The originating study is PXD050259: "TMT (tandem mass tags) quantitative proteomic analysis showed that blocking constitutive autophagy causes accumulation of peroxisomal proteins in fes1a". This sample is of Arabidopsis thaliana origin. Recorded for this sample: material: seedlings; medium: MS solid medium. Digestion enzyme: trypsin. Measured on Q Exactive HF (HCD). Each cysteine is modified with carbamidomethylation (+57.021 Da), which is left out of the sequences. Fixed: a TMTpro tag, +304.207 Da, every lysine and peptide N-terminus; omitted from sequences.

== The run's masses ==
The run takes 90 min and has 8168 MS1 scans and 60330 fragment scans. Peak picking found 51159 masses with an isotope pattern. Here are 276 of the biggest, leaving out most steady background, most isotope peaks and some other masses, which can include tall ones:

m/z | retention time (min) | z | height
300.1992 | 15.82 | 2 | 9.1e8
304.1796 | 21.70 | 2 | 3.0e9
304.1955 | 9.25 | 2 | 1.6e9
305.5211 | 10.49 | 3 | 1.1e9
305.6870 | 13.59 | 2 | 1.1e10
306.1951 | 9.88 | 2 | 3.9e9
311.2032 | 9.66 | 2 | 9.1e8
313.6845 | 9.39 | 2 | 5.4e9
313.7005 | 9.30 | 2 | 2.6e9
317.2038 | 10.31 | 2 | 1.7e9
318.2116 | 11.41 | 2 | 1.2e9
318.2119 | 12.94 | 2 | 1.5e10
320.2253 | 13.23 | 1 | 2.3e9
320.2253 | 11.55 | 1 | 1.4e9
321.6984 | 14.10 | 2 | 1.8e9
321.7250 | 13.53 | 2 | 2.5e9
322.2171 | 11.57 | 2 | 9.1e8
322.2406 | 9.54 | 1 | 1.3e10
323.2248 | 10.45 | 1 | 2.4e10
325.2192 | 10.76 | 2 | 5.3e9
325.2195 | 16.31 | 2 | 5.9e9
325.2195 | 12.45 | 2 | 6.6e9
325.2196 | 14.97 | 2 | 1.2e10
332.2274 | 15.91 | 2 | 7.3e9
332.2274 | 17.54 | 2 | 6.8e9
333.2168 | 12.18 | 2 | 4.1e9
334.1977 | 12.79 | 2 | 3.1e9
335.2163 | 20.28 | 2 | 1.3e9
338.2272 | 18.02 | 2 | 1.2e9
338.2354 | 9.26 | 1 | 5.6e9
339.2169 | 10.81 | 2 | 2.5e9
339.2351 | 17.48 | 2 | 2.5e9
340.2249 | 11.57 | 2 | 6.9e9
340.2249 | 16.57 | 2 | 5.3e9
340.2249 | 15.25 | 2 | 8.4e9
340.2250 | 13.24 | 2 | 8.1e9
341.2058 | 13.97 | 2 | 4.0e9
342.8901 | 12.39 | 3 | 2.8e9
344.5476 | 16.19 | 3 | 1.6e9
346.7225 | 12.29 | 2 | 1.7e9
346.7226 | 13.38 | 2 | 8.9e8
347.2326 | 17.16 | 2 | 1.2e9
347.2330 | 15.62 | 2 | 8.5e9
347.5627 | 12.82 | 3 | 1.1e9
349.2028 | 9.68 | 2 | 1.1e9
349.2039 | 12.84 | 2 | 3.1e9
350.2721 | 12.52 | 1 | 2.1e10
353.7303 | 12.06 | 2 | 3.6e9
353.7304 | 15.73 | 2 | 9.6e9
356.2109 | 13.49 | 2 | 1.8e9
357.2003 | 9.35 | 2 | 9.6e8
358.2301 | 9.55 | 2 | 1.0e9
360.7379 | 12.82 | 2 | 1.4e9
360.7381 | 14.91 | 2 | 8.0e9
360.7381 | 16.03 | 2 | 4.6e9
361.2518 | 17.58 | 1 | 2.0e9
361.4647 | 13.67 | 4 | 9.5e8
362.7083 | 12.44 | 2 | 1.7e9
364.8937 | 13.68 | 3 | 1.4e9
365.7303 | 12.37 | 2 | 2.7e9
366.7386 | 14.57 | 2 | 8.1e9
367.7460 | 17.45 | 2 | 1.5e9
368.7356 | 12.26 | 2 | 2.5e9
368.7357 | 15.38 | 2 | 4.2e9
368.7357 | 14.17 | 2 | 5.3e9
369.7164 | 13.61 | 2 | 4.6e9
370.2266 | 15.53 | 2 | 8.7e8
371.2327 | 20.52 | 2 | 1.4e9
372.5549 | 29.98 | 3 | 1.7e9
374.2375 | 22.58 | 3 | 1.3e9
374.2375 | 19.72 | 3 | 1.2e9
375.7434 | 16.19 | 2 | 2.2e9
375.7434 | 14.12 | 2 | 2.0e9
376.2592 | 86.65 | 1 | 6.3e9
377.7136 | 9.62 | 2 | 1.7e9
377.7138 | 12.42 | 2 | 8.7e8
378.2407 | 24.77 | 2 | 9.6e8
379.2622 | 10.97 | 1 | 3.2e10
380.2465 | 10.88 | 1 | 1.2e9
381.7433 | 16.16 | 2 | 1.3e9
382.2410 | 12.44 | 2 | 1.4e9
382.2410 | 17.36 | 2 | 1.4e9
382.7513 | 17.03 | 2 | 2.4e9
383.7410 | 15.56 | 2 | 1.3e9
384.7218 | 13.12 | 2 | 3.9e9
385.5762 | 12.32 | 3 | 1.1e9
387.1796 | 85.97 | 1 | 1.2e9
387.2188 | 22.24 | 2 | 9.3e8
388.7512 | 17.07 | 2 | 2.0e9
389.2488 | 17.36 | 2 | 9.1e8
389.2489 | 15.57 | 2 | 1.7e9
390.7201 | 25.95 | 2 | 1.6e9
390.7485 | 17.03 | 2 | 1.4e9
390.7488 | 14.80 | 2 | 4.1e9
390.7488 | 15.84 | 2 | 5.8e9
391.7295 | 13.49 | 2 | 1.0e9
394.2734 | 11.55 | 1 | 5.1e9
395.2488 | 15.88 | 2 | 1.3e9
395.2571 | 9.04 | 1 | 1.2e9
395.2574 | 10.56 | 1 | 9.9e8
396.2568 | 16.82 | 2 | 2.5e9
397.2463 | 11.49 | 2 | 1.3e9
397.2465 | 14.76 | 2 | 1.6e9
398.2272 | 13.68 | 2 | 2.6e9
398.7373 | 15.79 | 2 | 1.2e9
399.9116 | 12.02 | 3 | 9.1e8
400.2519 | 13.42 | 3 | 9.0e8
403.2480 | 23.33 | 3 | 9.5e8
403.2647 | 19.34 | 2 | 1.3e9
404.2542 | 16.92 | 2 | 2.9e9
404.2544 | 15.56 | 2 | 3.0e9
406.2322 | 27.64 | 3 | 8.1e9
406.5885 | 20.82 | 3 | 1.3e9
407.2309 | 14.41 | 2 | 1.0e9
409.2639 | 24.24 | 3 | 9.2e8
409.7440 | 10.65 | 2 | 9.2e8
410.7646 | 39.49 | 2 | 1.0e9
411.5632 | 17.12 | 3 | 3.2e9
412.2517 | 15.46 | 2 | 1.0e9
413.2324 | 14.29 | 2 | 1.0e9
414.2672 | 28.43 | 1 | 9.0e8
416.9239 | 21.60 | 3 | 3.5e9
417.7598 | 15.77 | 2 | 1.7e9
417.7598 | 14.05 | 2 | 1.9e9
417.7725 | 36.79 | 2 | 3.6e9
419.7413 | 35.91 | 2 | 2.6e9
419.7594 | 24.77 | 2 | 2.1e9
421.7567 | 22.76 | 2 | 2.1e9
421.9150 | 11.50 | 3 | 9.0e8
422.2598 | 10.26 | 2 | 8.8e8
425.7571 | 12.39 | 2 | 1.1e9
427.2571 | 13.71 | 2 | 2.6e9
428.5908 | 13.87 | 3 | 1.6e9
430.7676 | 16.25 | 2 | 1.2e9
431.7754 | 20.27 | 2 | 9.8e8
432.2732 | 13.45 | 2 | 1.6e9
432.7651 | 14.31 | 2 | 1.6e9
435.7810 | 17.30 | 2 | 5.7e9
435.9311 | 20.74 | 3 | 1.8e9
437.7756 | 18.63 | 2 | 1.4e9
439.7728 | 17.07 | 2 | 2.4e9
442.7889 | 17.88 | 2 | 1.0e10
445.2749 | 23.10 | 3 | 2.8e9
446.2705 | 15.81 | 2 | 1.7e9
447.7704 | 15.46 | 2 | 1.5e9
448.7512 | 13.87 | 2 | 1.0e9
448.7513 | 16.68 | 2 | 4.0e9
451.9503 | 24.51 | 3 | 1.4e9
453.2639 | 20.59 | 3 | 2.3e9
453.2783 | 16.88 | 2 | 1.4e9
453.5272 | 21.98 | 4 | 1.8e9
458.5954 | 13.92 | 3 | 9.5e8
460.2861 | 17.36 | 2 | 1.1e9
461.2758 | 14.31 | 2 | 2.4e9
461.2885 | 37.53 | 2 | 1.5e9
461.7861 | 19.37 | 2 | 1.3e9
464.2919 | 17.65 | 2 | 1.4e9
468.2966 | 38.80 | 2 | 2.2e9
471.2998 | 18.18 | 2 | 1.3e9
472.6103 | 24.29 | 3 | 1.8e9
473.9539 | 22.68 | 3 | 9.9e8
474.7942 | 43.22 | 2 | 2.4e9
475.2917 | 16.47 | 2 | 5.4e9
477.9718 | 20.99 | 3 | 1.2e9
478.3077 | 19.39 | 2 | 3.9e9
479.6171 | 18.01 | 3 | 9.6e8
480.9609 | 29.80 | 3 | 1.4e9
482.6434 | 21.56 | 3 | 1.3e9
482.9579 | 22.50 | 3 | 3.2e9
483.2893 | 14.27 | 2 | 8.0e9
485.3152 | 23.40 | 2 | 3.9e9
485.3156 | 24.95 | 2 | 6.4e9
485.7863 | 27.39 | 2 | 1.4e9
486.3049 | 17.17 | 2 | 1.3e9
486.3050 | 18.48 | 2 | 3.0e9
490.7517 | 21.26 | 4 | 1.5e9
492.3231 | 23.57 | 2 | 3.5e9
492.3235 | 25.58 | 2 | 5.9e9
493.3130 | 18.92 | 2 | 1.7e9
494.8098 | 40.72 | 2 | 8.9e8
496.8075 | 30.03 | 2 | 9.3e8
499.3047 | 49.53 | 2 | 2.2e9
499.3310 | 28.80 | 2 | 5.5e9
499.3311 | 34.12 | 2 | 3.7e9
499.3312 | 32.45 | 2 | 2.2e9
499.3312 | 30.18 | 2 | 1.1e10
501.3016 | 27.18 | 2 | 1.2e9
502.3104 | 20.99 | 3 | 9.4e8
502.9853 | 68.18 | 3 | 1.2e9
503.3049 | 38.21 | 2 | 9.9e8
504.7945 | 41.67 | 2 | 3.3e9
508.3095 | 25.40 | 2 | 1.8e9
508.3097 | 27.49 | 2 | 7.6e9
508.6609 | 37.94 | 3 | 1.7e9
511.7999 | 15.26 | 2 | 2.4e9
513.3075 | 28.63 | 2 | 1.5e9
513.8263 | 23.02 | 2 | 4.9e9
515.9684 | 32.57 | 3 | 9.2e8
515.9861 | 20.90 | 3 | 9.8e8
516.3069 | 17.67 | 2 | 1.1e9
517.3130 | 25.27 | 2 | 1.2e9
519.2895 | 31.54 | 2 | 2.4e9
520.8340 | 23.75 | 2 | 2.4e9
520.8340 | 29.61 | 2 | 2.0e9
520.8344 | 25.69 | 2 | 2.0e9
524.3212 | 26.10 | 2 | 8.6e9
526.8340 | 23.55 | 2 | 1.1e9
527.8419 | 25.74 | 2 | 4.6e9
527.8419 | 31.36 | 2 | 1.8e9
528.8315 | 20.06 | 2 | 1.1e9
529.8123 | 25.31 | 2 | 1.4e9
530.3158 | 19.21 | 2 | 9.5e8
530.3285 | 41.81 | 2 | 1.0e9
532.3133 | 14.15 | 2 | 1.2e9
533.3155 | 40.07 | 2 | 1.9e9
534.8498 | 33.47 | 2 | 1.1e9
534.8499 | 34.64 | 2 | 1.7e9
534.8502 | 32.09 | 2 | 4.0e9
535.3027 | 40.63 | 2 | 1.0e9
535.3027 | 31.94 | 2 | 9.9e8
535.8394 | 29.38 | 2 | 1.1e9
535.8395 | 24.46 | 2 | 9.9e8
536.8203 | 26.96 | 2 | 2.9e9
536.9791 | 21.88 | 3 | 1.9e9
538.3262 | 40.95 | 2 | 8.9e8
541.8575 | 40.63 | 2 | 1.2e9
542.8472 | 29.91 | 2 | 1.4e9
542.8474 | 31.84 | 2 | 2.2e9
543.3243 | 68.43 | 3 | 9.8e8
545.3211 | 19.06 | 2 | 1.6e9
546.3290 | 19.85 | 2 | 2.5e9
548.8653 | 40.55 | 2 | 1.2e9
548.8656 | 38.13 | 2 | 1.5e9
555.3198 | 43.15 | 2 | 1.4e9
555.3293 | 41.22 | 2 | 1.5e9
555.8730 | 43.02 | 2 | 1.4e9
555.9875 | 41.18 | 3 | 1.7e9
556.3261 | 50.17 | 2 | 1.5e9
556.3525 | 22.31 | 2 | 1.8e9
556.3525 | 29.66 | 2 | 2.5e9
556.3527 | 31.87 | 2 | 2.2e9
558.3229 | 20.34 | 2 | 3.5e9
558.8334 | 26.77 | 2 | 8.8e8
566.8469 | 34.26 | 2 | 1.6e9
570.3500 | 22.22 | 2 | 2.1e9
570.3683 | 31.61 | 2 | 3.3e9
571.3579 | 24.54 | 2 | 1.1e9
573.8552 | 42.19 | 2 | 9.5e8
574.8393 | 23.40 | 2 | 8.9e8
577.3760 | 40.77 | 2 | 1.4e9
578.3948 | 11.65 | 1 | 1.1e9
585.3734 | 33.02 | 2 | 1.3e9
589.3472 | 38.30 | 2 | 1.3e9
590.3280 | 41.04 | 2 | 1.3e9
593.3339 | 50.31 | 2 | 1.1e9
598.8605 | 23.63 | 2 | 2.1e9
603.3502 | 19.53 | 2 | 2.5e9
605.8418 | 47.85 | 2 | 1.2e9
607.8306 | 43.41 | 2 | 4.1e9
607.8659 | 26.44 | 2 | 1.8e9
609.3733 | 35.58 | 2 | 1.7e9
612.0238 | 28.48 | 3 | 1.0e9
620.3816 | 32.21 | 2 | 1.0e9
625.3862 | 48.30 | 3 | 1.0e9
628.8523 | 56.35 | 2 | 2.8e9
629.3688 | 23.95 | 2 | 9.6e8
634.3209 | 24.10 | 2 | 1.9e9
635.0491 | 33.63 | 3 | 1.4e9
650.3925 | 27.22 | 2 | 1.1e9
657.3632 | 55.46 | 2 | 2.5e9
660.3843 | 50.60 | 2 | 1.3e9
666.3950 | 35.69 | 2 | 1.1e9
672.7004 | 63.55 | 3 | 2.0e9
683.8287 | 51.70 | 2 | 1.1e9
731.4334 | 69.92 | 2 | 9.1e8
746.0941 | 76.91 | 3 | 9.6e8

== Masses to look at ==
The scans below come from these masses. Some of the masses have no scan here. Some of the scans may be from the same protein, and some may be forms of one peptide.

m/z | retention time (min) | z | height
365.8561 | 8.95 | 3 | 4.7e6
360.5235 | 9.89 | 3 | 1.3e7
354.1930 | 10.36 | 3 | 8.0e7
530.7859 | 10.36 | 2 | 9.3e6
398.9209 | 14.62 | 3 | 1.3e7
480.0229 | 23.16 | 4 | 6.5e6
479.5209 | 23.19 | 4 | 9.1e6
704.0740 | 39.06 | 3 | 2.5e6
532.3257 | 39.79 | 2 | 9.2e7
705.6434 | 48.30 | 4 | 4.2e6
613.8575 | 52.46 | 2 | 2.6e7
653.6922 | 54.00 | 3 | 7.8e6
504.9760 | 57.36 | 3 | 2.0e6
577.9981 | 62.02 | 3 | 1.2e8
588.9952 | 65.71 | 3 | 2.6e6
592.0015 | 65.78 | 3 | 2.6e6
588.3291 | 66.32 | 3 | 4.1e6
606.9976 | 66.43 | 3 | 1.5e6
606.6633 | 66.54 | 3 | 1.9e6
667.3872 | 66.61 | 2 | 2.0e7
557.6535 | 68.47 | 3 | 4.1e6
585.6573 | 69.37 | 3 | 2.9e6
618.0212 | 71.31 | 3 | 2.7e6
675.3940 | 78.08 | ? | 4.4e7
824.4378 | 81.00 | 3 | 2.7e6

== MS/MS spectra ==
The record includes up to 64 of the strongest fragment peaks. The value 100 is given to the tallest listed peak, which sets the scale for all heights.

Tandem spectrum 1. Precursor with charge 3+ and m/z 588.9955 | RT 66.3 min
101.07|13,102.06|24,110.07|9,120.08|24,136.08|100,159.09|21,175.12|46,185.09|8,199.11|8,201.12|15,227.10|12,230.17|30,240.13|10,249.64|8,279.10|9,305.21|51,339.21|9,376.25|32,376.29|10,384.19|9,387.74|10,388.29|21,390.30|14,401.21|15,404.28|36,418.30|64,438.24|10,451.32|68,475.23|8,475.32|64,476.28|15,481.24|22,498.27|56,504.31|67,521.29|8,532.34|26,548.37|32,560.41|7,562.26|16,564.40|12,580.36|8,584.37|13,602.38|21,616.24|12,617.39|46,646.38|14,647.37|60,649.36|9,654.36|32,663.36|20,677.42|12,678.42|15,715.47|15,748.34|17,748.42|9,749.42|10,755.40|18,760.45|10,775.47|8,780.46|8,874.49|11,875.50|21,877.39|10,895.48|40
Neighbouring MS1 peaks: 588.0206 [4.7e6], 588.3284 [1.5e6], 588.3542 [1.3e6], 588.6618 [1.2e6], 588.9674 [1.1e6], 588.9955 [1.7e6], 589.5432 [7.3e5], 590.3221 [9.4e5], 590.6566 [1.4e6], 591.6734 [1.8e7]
Proposed peptide: AQLYDLTGVPPER as its M+2 isotope (very strong, 99%)
Peak identities:
175.12  y1
401.21  y3
498.27  y4
249.64  y4^2
654.36  y6
755.40  y7
376.25  b1
504.31  b2
617.39  b3
780.46  b4
895.48  b5
384.19  y3-NH3
481.24  y4-NH3
101.07  immonium Q
102.06  immonium E
136.08  immonium Y
305.21  cleaved tag

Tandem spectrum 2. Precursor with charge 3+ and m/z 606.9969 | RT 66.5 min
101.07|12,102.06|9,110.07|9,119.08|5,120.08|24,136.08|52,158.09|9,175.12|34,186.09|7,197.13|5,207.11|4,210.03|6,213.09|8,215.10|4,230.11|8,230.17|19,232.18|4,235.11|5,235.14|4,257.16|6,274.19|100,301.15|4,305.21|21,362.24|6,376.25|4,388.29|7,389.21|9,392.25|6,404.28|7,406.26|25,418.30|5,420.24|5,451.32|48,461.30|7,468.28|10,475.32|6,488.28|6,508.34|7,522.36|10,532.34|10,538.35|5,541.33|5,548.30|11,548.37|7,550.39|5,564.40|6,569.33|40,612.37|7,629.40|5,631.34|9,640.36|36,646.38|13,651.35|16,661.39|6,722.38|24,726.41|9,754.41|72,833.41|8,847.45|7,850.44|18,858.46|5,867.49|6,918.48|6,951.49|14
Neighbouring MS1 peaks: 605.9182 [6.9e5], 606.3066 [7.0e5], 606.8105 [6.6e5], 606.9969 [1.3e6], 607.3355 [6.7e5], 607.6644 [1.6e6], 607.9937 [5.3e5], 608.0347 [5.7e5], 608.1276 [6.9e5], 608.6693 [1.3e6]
Proposed peptide: TYANLTQAYVDVR as its M+1 isotope (very strong, 99%)
Peak identities:
175.12  y1
274.19  y2
389.21  y3
488.28  y4
651.35  y5
722.38  y6
850.44  y7
951.49  y8
406.26  b1
569.33  b2
640.36  b3
754.41  b4
867.49  b5
158.09  y1-NH3
257.16  y2-NH3
833.41  y7-NH3
541.33  a2
612.37  a3
726.41  a4
186.09  int. AN
207.11  int. YA-CO
215.10  int. VD
230.11  int. TQ
235.11  int. YA
301.15  int. TQA
101.07  immonium Q
136.08  immonium Y
305.21  cleaved tag

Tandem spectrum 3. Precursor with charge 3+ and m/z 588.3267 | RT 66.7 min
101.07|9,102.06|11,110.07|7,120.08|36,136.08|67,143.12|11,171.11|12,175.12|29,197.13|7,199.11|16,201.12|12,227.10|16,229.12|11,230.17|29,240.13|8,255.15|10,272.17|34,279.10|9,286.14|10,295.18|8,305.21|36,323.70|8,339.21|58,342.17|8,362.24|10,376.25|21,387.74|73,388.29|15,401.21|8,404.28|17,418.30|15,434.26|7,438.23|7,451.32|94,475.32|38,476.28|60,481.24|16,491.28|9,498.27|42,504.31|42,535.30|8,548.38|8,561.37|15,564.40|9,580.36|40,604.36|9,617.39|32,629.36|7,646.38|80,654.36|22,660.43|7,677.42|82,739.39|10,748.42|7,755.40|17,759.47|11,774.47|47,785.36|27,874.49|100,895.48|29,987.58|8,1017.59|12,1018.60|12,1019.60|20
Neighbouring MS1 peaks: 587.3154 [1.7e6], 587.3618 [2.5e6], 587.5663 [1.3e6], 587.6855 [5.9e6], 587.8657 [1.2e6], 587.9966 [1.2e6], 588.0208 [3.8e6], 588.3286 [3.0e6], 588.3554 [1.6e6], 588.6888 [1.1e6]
Proposed peptide: AQLYDLTGVPPER (very strong, 98%)
Peak identities:
175.12  y1
401.21  y3
498.27  y4
654.36  y6
755.40  y7
376.25  b1
504.31  b2
617.39  b3
895.48  b5
481.24  y4-NH3
101.07  immonium Q
102.06  immonium E
136.08  immonium Y
305.21  cleaved tag
Apparently also in the isolation window: GNLGIDLPPEK (3+), giving y1 451.32, b2 476.28, y2 580.36, b4 646.38, y3 677.42, b5 759.47, y4 774.47, b6 874.49, b7 987.58

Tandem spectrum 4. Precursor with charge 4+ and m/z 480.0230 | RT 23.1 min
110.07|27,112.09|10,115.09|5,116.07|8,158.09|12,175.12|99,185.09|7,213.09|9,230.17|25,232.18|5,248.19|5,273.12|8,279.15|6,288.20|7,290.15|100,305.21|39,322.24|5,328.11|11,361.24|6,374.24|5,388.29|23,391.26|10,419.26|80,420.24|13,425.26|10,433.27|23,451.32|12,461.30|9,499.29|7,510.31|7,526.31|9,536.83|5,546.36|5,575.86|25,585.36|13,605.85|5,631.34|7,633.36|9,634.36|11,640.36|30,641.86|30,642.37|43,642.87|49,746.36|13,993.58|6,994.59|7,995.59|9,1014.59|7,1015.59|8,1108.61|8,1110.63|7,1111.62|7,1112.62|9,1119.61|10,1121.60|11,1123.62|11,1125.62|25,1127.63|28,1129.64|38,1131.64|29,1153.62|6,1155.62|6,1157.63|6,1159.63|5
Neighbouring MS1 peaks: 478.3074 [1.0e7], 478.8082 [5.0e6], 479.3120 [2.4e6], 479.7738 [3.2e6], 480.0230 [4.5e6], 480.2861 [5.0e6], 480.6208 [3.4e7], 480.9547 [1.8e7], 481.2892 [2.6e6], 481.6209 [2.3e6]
Proposed peptide: NPDDPKNTHLR as its M+2 isotope (very strong, 99%)
Peak identities:
175.12  y1
288.20  y2
425.26  y3
526.31  y4
640.36  y5
536.83  y6^2
585.36  y7^2
642.87  y8^2
419.26  b1
631.34  b3
746.36  b4
158.09  y1-NH3
634.36  y8-NH3^2
391.26  a1
328.11  int. PDD
995.59  int. PKNTHL
110.07  immonium H
112.09  immonium R-NH3
305.21  cleaved tag

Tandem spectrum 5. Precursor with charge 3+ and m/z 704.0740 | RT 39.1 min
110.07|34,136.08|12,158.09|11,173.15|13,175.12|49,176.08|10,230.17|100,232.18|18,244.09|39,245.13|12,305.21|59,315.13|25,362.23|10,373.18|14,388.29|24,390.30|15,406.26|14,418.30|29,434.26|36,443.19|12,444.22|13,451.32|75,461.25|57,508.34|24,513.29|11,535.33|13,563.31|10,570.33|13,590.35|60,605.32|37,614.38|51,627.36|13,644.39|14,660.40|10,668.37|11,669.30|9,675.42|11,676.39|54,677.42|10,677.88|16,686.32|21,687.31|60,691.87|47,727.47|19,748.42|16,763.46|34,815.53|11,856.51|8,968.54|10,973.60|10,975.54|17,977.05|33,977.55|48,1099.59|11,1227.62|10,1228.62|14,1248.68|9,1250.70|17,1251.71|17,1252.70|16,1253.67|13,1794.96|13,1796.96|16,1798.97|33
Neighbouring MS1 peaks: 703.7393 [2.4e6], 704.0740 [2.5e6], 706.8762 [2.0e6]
Proposed peptide: GKSEENEIYK as its M+1 isotope (very strong, 99%)
Peak identities:
451.32  y1
614.38  y2
727.47  y3
856.51  y4
1099.59  y6
362.23  b1
570.33  b5^2
627.36  b6^2
691.87  b7^2
748.42  b8^2
136.08  immonium Y
305.21  cleaved tag

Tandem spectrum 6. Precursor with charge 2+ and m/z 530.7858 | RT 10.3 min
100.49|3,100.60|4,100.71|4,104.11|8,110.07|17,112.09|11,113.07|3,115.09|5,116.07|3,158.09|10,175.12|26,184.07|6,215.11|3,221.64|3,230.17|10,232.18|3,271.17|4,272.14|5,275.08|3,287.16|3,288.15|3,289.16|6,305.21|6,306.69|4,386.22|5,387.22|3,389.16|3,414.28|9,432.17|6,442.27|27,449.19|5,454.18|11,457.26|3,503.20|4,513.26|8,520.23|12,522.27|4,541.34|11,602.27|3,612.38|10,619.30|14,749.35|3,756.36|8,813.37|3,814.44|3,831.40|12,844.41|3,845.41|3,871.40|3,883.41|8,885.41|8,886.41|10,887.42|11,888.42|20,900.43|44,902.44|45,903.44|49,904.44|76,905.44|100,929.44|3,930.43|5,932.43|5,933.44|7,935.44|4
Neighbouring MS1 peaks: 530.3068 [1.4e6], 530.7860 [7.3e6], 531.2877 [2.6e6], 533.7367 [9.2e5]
Proposed peptide: HVACGGR (very strong, 99%)
Peak identities:
175.12  y1
289.16  y3
449.19  y4
520.23  y5
619.30  y6
442.27  b1
541.34  b2
612.38  b3
158.09  y1-NH3
215.11  y2-NH3
272.14  y3-NH3
432.17  y4-NH3
503.20  y5-NH3
602.27  y6-NH3
414.28  a1
522.27  parent-NH3^2
275.08  int. CGG
110.07  immonium H
112.09  immonium R-NH3
305.21  cleaved tag

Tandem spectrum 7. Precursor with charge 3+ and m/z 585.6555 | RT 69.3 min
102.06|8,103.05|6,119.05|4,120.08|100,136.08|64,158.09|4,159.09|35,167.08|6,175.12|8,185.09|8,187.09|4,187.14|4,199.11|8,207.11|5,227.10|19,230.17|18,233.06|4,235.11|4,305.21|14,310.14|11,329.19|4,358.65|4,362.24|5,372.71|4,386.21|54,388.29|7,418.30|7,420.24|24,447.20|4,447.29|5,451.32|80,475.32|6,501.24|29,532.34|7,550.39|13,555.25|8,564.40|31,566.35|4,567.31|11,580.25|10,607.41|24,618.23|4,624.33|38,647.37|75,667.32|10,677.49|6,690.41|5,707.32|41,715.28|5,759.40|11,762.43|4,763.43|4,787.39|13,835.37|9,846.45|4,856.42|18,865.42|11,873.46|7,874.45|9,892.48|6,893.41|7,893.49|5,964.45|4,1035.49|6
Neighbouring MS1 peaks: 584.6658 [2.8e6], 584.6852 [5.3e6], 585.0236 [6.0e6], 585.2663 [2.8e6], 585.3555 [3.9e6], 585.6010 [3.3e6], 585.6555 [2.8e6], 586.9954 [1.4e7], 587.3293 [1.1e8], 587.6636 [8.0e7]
Proposed peptide: DDGDWAAIGVK (very strong, 99%)
Peak identities:
451.32  y1
550.39  y2
607.41  y3
420.24  b1
707.32  b4
159.09  immonium W
305.21  cleaved tag
Apparently also in the isolation window: GLGDPETTLLK (3+), giving b2 475.32, b3 532.34, y2 564.40, b4 647.37, y3 677.49, b6 873.46

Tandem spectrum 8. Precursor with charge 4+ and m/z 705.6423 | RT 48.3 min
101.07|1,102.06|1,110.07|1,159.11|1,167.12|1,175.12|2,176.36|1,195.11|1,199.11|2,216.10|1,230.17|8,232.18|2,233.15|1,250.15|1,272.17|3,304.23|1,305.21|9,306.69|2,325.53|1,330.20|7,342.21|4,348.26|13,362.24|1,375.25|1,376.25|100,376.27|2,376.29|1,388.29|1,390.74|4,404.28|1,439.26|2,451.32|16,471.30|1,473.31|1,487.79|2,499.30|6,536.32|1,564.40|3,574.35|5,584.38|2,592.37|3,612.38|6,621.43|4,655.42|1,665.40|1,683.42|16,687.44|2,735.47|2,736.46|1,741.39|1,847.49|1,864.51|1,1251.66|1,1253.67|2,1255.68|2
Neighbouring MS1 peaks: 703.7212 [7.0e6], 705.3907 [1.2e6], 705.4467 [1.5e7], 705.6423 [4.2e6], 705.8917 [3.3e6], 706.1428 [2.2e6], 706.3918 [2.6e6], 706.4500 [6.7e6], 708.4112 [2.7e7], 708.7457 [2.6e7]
Proposed peptide: GHLAPPPPPPSASQESVENGIK as its M+2 isotope (very strong, 98%)
Peak identities:
451.32  y1
564.40  y2
621.43  y3
735.47  y4
864.51  y5
362.24  b1
499.30  b2
250.15  b2^2
612.38  b3
306.69  b3^2
683.42  b4
342.21  b4^2
390.74  b5^2
439.26  b6^2
487.79  b7^2
536.32  b8^2
847.49  y5-NH3
471.30  a2
584.38  a3
655.42  a4
101.07  immonium Q
102.06  immonium E
110.07  immonium H
305.21  cleaved tag

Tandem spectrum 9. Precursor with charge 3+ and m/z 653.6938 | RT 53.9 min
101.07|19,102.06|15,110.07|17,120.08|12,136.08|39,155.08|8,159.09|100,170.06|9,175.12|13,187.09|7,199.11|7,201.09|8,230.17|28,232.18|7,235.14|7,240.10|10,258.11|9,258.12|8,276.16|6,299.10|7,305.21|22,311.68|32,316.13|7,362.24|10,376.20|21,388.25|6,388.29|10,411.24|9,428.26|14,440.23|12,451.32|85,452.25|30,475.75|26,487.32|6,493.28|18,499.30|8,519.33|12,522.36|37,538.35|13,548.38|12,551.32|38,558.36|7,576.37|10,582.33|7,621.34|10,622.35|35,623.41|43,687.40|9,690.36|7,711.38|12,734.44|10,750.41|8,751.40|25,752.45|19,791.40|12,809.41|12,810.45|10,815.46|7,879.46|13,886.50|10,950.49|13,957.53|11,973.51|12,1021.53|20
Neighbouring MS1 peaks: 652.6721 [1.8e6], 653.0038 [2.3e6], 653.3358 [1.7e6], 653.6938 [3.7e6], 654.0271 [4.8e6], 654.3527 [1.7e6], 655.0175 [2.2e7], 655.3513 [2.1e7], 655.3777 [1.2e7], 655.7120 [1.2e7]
Proposed peptide: M(ox)VAEQAAWETAK (strong, 90%)
Peak identities:
451.32  y1
522.36  y2
623.41  y3
752.45  y4
452.25  b1
551.32  b2
622.35  b3
751.40  b4
879.46  b5
950.49  b6
1021.53  b7
734.44  y4-H2O
487.32  b2-CH4SO
558.36  b3-CH4SO
687.40  b4-CH4SO
886.50  b6-CH4SO
957.53  b7-CH4SO
201.09  int. AE
240.10  int. EQ-H2O
258.11  int. EQ
258.12  int. AW
316.13  int. WE
101.07  immonium Q
102.06  immonium E
159.09  immonium W
305.21  cleaved tag

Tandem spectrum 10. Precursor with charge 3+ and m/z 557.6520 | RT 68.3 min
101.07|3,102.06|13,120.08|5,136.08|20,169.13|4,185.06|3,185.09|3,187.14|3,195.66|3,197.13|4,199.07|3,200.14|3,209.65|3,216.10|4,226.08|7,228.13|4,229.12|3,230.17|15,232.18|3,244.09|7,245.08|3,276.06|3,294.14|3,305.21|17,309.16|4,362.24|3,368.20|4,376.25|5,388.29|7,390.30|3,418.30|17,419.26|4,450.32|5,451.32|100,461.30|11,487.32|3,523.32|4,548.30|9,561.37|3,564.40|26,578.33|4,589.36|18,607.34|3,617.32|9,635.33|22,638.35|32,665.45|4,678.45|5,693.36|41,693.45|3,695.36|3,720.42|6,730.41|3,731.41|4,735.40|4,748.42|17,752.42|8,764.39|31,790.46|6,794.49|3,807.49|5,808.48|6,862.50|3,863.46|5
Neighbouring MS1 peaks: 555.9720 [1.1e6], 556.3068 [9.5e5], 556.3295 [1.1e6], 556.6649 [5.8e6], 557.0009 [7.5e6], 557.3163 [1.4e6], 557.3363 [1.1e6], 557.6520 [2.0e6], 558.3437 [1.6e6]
Proposed peptide: LCDAVENLK as its M+1 isotope (very strong, 99%)
Peak identities:
451.32  y1
564.40  y2
678.45  y3
807.49  y4
418.30  b1
578.33  b2
693.36  b3
764.39  b4
863.46  b5
790.46  y4-NH3
390.30  a1
200.14  int. NL-CO
216.10  int. EN-CO
226.08  int. EN-H2O
228.13  int. NL
229.12  int. VE
244.09  int. EN
276.06  int. CD
102.06  immonium E
305.21  cleaved tag
808.48  y4 13C

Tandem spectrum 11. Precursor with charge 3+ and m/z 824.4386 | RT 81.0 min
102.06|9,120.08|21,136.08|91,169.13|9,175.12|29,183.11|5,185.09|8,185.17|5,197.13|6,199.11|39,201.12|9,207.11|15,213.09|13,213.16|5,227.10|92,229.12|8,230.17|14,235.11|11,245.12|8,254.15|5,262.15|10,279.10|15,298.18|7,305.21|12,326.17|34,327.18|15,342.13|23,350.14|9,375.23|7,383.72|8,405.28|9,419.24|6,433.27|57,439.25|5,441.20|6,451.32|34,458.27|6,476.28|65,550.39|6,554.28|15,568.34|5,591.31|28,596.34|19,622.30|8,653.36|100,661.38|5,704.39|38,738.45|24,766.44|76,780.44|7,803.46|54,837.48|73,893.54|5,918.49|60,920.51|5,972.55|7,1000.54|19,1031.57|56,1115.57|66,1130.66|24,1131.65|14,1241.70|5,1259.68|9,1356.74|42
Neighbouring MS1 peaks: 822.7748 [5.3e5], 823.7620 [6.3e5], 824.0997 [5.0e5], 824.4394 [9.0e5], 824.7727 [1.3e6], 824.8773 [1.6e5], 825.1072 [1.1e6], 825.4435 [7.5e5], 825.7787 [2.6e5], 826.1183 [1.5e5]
Proposed peptide: QYGLAYDPEVLDVLDTLSR (very strong, 99%)
Peak identities:
175.12  y1
262.15  y2
375.23  y3
476.28  y4
591.31  y5
704.39  y6
803.46  y7
918.49  y8
1031.57  y9
1259.68  y11
1356.74  y12
433.27  b1
596.34  b2
653.36  b3
766.44  b4
837.48  b5
1000.54  b6
1115.57  b7
245.12  y2-NH3
458.27  y4-H2O
405.28  a1
568.34  a2
738.45  a4
972.55  a6
183.11  int. LS-H2O
185.09  int. DP-CO
185.17  int. VL-CO
199.11  int. PE-CO
201.12  int. LS
207.11  int. AY-CO
213.09  int. DP
213.16  int. VL
227.10  int. PE
229.12  int. EV
235.11  int. AY
279.10  int. YD
326.17  int. PEV
342.13  int. DPE
350.14  int. AYD
439.25  int. PEVL
441.20  int. DPEV
554.28  int. PEVLD
102.06  immonium E
136.08  immonium Y
305.21  cleaved tag

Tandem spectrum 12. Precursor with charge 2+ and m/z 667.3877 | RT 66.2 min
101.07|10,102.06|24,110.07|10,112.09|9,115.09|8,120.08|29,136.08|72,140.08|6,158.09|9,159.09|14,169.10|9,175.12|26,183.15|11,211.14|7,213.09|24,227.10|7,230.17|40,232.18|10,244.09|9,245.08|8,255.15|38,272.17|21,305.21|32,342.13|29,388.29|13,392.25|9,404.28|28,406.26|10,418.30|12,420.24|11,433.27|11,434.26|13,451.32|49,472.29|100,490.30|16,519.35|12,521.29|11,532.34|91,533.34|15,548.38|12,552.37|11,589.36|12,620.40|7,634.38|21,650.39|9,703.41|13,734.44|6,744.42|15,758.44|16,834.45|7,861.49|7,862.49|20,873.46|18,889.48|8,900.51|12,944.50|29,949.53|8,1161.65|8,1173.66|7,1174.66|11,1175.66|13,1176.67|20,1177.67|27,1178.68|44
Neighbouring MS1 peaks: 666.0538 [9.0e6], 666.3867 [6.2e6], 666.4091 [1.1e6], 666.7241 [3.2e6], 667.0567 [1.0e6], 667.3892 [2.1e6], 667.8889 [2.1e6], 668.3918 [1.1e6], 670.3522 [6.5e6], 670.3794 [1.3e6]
Proposed peptide: ESLIDSLPR (very strong, 99%)
Peak identities:
175.12  y1
272.17  y2
472.29  y4
900.51  y8
434.26  b1
521.29  b2
634.38  b3
862.49  b5
158.09  y1-NH3
255.15  y2-NH3
406.26  a1
102.06  immonium E
112.09  immonium R-NH3
305.21  cleaved tag

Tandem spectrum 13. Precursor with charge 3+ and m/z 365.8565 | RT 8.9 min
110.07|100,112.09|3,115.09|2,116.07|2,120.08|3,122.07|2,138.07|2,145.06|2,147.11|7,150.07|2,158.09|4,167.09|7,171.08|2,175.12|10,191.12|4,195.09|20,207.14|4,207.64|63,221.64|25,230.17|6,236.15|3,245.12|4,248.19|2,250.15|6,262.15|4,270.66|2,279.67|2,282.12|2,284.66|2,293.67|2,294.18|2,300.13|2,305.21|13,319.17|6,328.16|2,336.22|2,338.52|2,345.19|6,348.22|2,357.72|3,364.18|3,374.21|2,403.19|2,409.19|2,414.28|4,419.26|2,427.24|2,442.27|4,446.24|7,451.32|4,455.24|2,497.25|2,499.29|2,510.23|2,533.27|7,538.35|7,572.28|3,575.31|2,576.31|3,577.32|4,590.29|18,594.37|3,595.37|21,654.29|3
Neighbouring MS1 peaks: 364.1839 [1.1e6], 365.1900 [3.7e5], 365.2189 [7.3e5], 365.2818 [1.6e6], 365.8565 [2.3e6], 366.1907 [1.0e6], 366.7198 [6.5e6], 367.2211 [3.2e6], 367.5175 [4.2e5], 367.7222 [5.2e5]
Proposed peptide: HGSTM(ox)SR (very strong, 99%)
Peak identities:
175.12  y1
262.15  y2
409.19  y3
510.23  y4
654.29  y6
442.27  b1
221.64  b1^2
499.29  b2
250.15  b2^2
293.67  b3^2
158.09  y1-NH3
245.12  y2-NH3
345.19  y3-CH4SO
446.24  y4-CH4SO
533.27  y5-CH4SO
590.29  y6-CH4SO
284.66  b3-H2O^2
414.28  a1
110.07  immonium H
112.09  immonium R-NH3
305.21  cleaved tag

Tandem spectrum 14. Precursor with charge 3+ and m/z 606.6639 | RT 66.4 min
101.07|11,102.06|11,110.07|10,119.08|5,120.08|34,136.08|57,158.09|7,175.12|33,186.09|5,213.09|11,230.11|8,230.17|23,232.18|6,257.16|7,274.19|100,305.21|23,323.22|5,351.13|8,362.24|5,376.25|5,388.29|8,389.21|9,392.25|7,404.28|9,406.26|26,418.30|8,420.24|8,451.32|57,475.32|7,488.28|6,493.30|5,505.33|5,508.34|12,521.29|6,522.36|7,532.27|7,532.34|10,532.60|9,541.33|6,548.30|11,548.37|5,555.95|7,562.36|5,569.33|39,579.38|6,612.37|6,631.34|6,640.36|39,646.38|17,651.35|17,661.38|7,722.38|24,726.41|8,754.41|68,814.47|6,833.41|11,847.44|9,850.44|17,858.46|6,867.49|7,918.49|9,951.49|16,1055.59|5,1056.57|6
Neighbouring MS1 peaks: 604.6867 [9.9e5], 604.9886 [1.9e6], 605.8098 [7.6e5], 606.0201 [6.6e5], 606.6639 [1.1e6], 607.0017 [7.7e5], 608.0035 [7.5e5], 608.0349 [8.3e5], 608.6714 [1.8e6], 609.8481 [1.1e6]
Proposed peptide: TYANLTQAYVDVR (very strong, 99%)
Peak identities:
175.12  y1
274.19  y2
389.21  y3
488.28  y4
651.35  y5
722.38  y6
850.44  y7
951.49  y8
406.26  b1
569.33  b2
640.36  b3
754.41  b4
867.49  b5
158.09  y1-NH3
257.16  y2-NH3
833.41  y7-NH3
541.33  a2
612.37  a3
726.41  a4
186.09  int. AN
230.11  int. TQ
101.07  immonium Q
136.08  immonium Y
305.21  cleaved tag

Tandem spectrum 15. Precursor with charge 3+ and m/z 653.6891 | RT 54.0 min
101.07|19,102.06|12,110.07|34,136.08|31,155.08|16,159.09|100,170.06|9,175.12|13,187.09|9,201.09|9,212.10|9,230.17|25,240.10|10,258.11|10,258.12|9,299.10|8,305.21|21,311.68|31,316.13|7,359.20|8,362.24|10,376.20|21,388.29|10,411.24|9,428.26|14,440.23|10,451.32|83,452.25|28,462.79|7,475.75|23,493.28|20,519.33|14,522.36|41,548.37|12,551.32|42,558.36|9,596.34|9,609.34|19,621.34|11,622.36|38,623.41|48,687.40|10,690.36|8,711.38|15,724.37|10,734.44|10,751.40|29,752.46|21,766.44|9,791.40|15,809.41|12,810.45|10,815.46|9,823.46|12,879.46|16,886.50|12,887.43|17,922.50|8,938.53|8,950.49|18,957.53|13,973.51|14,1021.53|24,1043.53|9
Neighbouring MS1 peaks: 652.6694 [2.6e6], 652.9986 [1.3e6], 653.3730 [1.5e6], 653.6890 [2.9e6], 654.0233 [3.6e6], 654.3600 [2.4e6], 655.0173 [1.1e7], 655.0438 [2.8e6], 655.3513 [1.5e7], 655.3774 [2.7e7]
Same precursor as scan 9 and at about the same time. The peaks in common include scan 9's b3, b4, b5, b6, b7, y1, y2 and y3.
Proposed peptide: M(ox)VAEQAAWETAK (very strong, 99%)
Peak identities:
451.32  y1
522.36  y2
623.41  y3
938.53  y5
452.25  b1
551.32  b2
622.36  b3
751.40  b4
879.46  b5
950.49  b6
1021.53  b7
734.44  y4-H2O
558.36  b3-CH4SO
687.40  b4-CH4SO
815.46  b5-CH4SO
886.50  b6-CH4SO
957.53  b7-CH4SO
922.50  a6
201.09  int. AE
240.10  int. EQ-H2O
258.11  int. EQ
258.12  int. AW
316.13  int. WE
101.07  immonium Q
102.06  immonium E
159.09  immonium W
305.21  cleaved tag

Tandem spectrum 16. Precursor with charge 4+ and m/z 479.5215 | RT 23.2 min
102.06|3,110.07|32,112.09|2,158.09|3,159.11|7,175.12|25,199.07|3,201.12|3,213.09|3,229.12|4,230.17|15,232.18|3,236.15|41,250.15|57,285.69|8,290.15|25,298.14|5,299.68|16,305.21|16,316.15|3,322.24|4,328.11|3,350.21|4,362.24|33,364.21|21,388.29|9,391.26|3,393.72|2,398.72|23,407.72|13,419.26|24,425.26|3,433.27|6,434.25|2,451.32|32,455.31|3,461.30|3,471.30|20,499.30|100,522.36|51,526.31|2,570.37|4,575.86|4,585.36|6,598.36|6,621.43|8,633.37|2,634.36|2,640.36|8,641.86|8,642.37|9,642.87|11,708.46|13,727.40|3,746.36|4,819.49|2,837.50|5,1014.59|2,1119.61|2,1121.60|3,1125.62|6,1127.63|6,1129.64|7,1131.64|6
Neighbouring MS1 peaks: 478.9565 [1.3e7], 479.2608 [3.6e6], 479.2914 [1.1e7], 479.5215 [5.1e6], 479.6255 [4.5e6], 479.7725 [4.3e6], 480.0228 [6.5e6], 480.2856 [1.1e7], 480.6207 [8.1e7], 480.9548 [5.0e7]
Proposed peptide: NPDDPKNTHLR (very strong, 99%)
Peak identities:
175.12  y1
425.26  y3
526.31  y4
640.36  y5
585.36  y7^2
642.87  y8^2
419.26  b1
746.36  b4
158.09  y1-NH3
634.36  y8-NH3^2
391.26  a1
110.07  immonium H
112.09  immonium R-NH3
305.21  cleaved tag

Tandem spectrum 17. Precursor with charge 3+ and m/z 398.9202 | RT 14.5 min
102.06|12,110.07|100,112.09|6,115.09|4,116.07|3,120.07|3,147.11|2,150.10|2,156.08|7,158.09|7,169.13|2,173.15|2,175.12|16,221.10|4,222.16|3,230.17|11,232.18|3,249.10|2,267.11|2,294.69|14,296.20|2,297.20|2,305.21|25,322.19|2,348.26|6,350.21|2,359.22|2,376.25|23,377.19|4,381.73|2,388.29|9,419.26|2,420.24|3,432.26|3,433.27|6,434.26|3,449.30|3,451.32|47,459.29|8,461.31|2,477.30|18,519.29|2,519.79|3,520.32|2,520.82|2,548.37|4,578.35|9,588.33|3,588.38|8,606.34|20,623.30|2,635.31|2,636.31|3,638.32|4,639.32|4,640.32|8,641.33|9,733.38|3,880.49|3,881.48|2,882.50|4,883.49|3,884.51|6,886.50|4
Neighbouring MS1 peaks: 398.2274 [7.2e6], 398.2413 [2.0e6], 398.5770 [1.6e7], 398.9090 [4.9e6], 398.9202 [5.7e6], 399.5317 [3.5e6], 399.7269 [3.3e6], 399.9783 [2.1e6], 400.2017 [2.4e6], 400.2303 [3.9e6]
Proposed peptide: no confident match

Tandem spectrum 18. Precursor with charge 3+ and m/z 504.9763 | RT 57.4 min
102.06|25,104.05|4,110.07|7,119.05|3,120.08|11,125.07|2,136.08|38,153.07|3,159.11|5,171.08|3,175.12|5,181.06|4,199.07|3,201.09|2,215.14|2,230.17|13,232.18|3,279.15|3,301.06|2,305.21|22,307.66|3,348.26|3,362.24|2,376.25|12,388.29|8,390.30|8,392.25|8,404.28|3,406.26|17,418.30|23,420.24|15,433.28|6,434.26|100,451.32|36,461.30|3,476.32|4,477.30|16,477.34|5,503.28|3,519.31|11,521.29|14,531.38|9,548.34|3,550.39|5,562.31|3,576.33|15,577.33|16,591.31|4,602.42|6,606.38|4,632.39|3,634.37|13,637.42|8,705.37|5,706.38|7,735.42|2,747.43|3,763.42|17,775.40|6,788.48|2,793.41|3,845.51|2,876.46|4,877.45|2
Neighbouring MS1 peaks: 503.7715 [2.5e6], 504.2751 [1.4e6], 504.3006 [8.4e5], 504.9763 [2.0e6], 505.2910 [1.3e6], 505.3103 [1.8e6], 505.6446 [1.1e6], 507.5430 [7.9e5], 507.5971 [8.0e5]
Proposed peptide: ESIEISVK (strong, 95%)
Peak identities:
451.32  y1
550.39  y2
637.42  y3
434.26  b1
521.29  b2
634.37  b3
763.42  b4
503.28  b2-H2O
406.26  a1
606.38  a3
735.42  a4
102.06  immonium E
305.21  cleaved tag

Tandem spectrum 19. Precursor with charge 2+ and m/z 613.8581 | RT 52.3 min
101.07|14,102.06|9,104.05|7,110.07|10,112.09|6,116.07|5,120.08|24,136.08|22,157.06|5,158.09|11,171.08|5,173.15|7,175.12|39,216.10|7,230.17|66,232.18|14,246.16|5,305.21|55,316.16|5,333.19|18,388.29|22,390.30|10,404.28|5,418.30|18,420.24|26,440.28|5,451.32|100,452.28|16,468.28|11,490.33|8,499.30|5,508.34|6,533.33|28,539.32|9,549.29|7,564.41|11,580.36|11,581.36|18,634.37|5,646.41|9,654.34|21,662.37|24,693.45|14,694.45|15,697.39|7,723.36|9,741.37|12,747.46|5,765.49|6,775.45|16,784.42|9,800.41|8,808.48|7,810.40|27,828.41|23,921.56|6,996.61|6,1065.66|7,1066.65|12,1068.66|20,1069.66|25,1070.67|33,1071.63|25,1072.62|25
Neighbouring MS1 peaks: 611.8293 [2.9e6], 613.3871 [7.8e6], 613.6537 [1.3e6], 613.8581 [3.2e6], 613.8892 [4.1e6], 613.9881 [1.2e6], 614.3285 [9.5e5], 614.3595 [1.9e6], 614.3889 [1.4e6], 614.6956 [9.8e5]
Proposed peptide: YLLAESAR (very strong, 99%)
Peak identities:
175.12  y1
246.16  y2
333.19  y3
468.28  b1
581.36  b2
694.45  b3
765.49  b4
158.09  y1-NH3
316.16  y3-NH3
440.28  a1
102.06  immonium E
112.09  immonium R-NH3
136.08  immonium Y
305.21  cleaved tag
Apparently also in the isolation window: FSDSSVQSDMK (3+), giving y1 451.32, b2 539.32, b3 654.34, y3 697.39, b4 741.37, y4 784.42, b5 828.41

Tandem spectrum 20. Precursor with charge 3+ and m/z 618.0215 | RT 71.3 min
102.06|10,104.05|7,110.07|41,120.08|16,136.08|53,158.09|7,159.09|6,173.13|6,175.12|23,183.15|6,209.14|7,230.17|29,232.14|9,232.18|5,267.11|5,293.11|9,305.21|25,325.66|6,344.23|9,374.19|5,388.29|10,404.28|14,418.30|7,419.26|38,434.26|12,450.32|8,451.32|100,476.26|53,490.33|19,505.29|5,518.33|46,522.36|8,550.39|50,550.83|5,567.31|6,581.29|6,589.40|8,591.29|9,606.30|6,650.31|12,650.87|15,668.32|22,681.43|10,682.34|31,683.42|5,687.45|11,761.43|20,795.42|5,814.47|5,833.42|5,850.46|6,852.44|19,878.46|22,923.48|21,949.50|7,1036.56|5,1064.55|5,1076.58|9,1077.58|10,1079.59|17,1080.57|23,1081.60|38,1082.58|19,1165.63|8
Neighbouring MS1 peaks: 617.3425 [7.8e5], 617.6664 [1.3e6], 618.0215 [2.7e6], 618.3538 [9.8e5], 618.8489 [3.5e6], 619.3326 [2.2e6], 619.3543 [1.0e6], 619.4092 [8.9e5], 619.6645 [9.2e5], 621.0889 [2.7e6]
Proposed peptide: FDDIGALEHVK (very strong, 99%)
Peak identities:
451.32  y1
550.39  y2
687.45  y3
344.23  y3^2
567.31  b2
682.34  b3
795.42  b4
852.44  b5
923.48  b6
1036.56  b7
102.06  immonium E
110.07  immonium H
120.08  immonium F
305.21  cleaved tag

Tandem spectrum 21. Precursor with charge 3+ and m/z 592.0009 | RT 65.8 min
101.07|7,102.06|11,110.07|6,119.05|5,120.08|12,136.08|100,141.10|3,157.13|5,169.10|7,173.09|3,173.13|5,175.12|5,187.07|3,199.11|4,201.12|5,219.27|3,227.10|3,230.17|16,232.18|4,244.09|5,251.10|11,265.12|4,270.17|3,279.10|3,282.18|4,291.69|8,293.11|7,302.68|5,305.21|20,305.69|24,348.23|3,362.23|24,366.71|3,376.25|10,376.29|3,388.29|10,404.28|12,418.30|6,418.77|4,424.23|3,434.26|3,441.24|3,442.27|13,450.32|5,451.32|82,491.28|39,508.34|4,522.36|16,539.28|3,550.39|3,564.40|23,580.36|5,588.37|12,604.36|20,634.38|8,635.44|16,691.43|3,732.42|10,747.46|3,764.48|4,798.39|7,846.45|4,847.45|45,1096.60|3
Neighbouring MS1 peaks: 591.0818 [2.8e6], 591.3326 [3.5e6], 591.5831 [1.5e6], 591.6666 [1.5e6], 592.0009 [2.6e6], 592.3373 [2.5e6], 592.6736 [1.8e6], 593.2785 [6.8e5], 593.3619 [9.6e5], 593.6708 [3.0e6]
Proposed peptide: ADLQDYEALK (very strong, 99%)
Peak identities:
451.32  y1
564.40  y2
635.44  y3
764.48  y4
376.25  b1
491.28  b2
604.36  b3
732.42  b4
847.45  b5
747.46  y4-NH3
244.09  int. QD
251.10  int. DY-CO
265.12  int. YE-CO
279.10  int. DY
293.11  int. YE
101.07  immonium Q
102.06  immonium E
136.08  immonium Y
305.21  cleaved tag

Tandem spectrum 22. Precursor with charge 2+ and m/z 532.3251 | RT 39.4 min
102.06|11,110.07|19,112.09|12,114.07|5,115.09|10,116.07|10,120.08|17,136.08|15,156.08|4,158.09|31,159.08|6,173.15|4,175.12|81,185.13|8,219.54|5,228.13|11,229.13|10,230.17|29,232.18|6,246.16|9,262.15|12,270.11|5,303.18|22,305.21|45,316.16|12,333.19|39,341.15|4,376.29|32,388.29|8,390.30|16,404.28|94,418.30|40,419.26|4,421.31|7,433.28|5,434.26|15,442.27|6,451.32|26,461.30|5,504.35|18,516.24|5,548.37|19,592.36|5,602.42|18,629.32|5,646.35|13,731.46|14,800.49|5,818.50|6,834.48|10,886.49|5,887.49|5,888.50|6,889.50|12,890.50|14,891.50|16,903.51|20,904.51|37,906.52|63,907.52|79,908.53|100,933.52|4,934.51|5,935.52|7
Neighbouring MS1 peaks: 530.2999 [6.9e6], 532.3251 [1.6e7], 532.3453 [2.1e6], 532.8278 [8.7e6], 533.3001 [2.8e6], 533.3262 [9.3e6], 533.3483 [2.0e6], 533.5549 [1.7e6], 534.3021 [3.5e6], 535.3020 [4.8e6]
Proposed peptide: ILAESAR (weak, 45%); LLAESAR (weak, 45%)
Leucine and isoleucine cannot be told apart here.
Peak identities for the first candidate:
175.12  y1
246.16  y2
333.19  y3
646.35  y6
418.30  b1
602.42  b3
731.46  b4
818.50  b5
158.09  y1-NH3
229.13  y2-NH3
316.16  y3-NH3
516.24  y5-NH3
629.32  y6-NH3
800.49  b5-H2O
390.30  a1
102.06  immonium E
112.09  immonium R-NH3
305.21  cleaved tag

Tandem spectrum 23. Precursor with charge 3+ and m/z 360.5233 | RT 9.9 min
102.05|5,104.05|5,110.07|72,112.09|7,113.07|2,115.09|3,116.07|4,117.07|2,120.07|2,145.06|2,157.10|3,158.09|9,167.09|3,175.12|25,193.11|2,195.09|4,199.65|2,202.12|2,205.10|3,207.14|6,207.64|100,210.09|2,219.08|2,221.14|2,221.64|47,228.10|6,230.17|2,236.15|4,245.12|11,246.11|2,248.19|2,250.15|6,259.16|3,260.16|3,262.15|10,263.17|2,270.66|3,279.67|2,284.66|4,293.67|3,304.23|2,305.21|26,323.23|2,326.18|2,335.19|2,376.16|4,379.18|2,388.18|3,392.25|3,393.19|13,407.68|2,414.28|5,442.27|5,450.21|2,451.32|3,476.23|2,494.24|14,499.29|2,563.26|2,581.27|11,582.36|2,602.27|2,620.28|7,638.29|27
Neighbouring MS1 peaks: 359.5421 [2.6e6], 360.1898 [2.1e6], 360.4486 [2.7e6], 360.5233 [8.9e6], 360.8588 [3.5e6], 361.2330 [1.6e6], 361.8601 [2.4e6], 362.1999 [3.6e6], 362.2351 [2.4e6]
Against scan 13, the neutral mass is about 16.00 Da lighter. Shared peaks include that scan's b1, b1^2, b2, b2^2, b3^2, y1 and y2. Shifted by that mass: scan 13's y3 to 393.19, y4 to 494.24, y6 to 638.29.
Proposed peptide: HGSTMSR (very strong, 99%)
Peak identities:
175.12  y1
262.15  y2
393.19  y3
494.24  y4
581.27  y5
638.29  y6
442.27  b1
221.64  b1^2
499.29  b2
250.15  b2^2
293.67  b3^2
158.09  y1-NH3
245.12  y2-NH3
376.16  y3-NH3
476.23  y4-H2O
563.26  y5-H2O
620.28  y6-H2O
284.66  b3-H2O^2
335.19  b4-H2O^2
414.28  a1
117.07  int. GS-CO
145.06  int. GS
219.08  int. MS
228.10  int. GST-H2O
246.11  int. GST
104.05  immonium M
110.07  immonium H
112.09  immonium R-NH3
305.21  cleaved tag

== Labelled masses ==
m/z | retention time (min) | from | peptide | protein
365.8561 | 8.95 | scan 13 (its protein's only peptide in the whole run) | HGSTM(ox)SR | MSSP2 (rests on one peptide)
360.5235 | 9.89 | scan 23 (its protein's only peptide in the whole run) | HGSTMSR | MSSP2 (rests on one peptide)
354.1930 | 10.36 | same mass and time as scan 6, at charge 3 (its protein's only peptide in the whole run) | HVACGGR | UVB-resistance protein-like (Q8LEY9) (rests on one peptide)
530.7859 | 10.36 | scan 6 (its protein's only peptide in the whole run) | HVACGGR | UVB-resistance protein-like (Q8LEY9) (rests on one peptide)
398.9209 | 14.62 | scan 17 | unassigned | -
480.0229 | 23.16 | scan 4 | NPDDPKNTHLR as its M+2 isotope | CCR1
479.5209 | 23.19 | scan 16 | NPDDPKNTHLR | CCR1
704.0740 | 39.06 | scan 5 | GKSEENEIYK as its M+1 isotope | a variant or close relative of P-loop containing nucleoside triphosphate hydrolases superfamily protein (F4JCC9)
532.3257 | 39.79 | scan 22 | ILAESAR (I or L uncertain) | CCR1 (or a close relative)
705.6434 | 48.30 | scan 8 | GHLAPPPPPPSASQESVENGIK as its M+2 isotope | CCR1
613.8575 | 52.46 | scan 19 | YLLAESAR | CCR1
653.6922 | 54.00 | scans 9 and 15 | M(ox)VAEQAAWETAK | CCR1
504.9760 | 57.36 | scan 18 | ESIEISVK | P-loop containing nucleoside triphosphate hydrolases superfamily protein (F4JCC9)
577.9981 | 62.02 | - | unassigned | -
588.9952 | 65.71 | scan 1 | AQLYDLTGVPPER as its M+2 isotope | UBP6
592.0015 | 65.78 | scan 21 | ADLQDYEALK | CCR1
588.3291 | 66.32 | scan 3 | AQLYDLTGVPPER | UBP6
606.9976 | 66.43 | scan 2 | TYANLTQAYVDVR as its M+1 isotope | CCR1
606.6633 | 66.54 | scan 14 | TYANLTQAYVDVR | CCR1
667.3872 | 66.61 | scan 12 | ESLIDSLPR | UBP6 (or a close relative)
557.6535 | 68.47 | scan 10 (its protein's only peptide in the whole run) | LCDAVENLK as its M+1 isotope | HRU1 (rests on one peptide)
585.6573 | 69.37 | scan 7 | DDGDWAAIGVK | UBP6
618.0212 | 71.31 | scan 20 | FDDIGALEHVK | P-loop containing nucleoside triphosphate hydrolases superfamily protein (F4JCC9)
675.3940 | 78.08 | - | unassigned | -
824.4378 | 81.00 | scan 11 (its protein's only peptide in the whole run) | QYGLAYDPEVLDVLDTLSR | HRU1 (rests on one peptide)

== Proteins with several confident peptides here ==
- Scans 1, 3, 7 and 12: 3 peptides of Ubiquitin carboxyl-terminal hydrolase 6 (UBP6, Q949Y0). These scans cover residues 29-41, 53-63 and 294-302 of its 482 residues. 1 of the peptides could also come from a close relative.
- Scans 2, 4, 8, 9, 14, 15, 16, 19, 21 and 22: 7 peptides of Cinnamoyl-CoA reductase 1 (CCR1, Q9S9N9). These scans cover residues 43-53, 67-76, 166-177, 217-229, 248-255 and 320-341 of its 344 residues. 1 of the peptides could also come from a close relative.
- Scans 5, 18 and 20: 3 peptides of P-loop containing nucleoside triphosphate hydrolases superfamily protein (At3g19740, F4JCC9) or of its close relatives.
- Scans 10 and 11: 2 peptides of AT3G03270 protein (HRU1, Q8LFK2). These scans cover residues 74-92 and 111-119 of its 201 residues.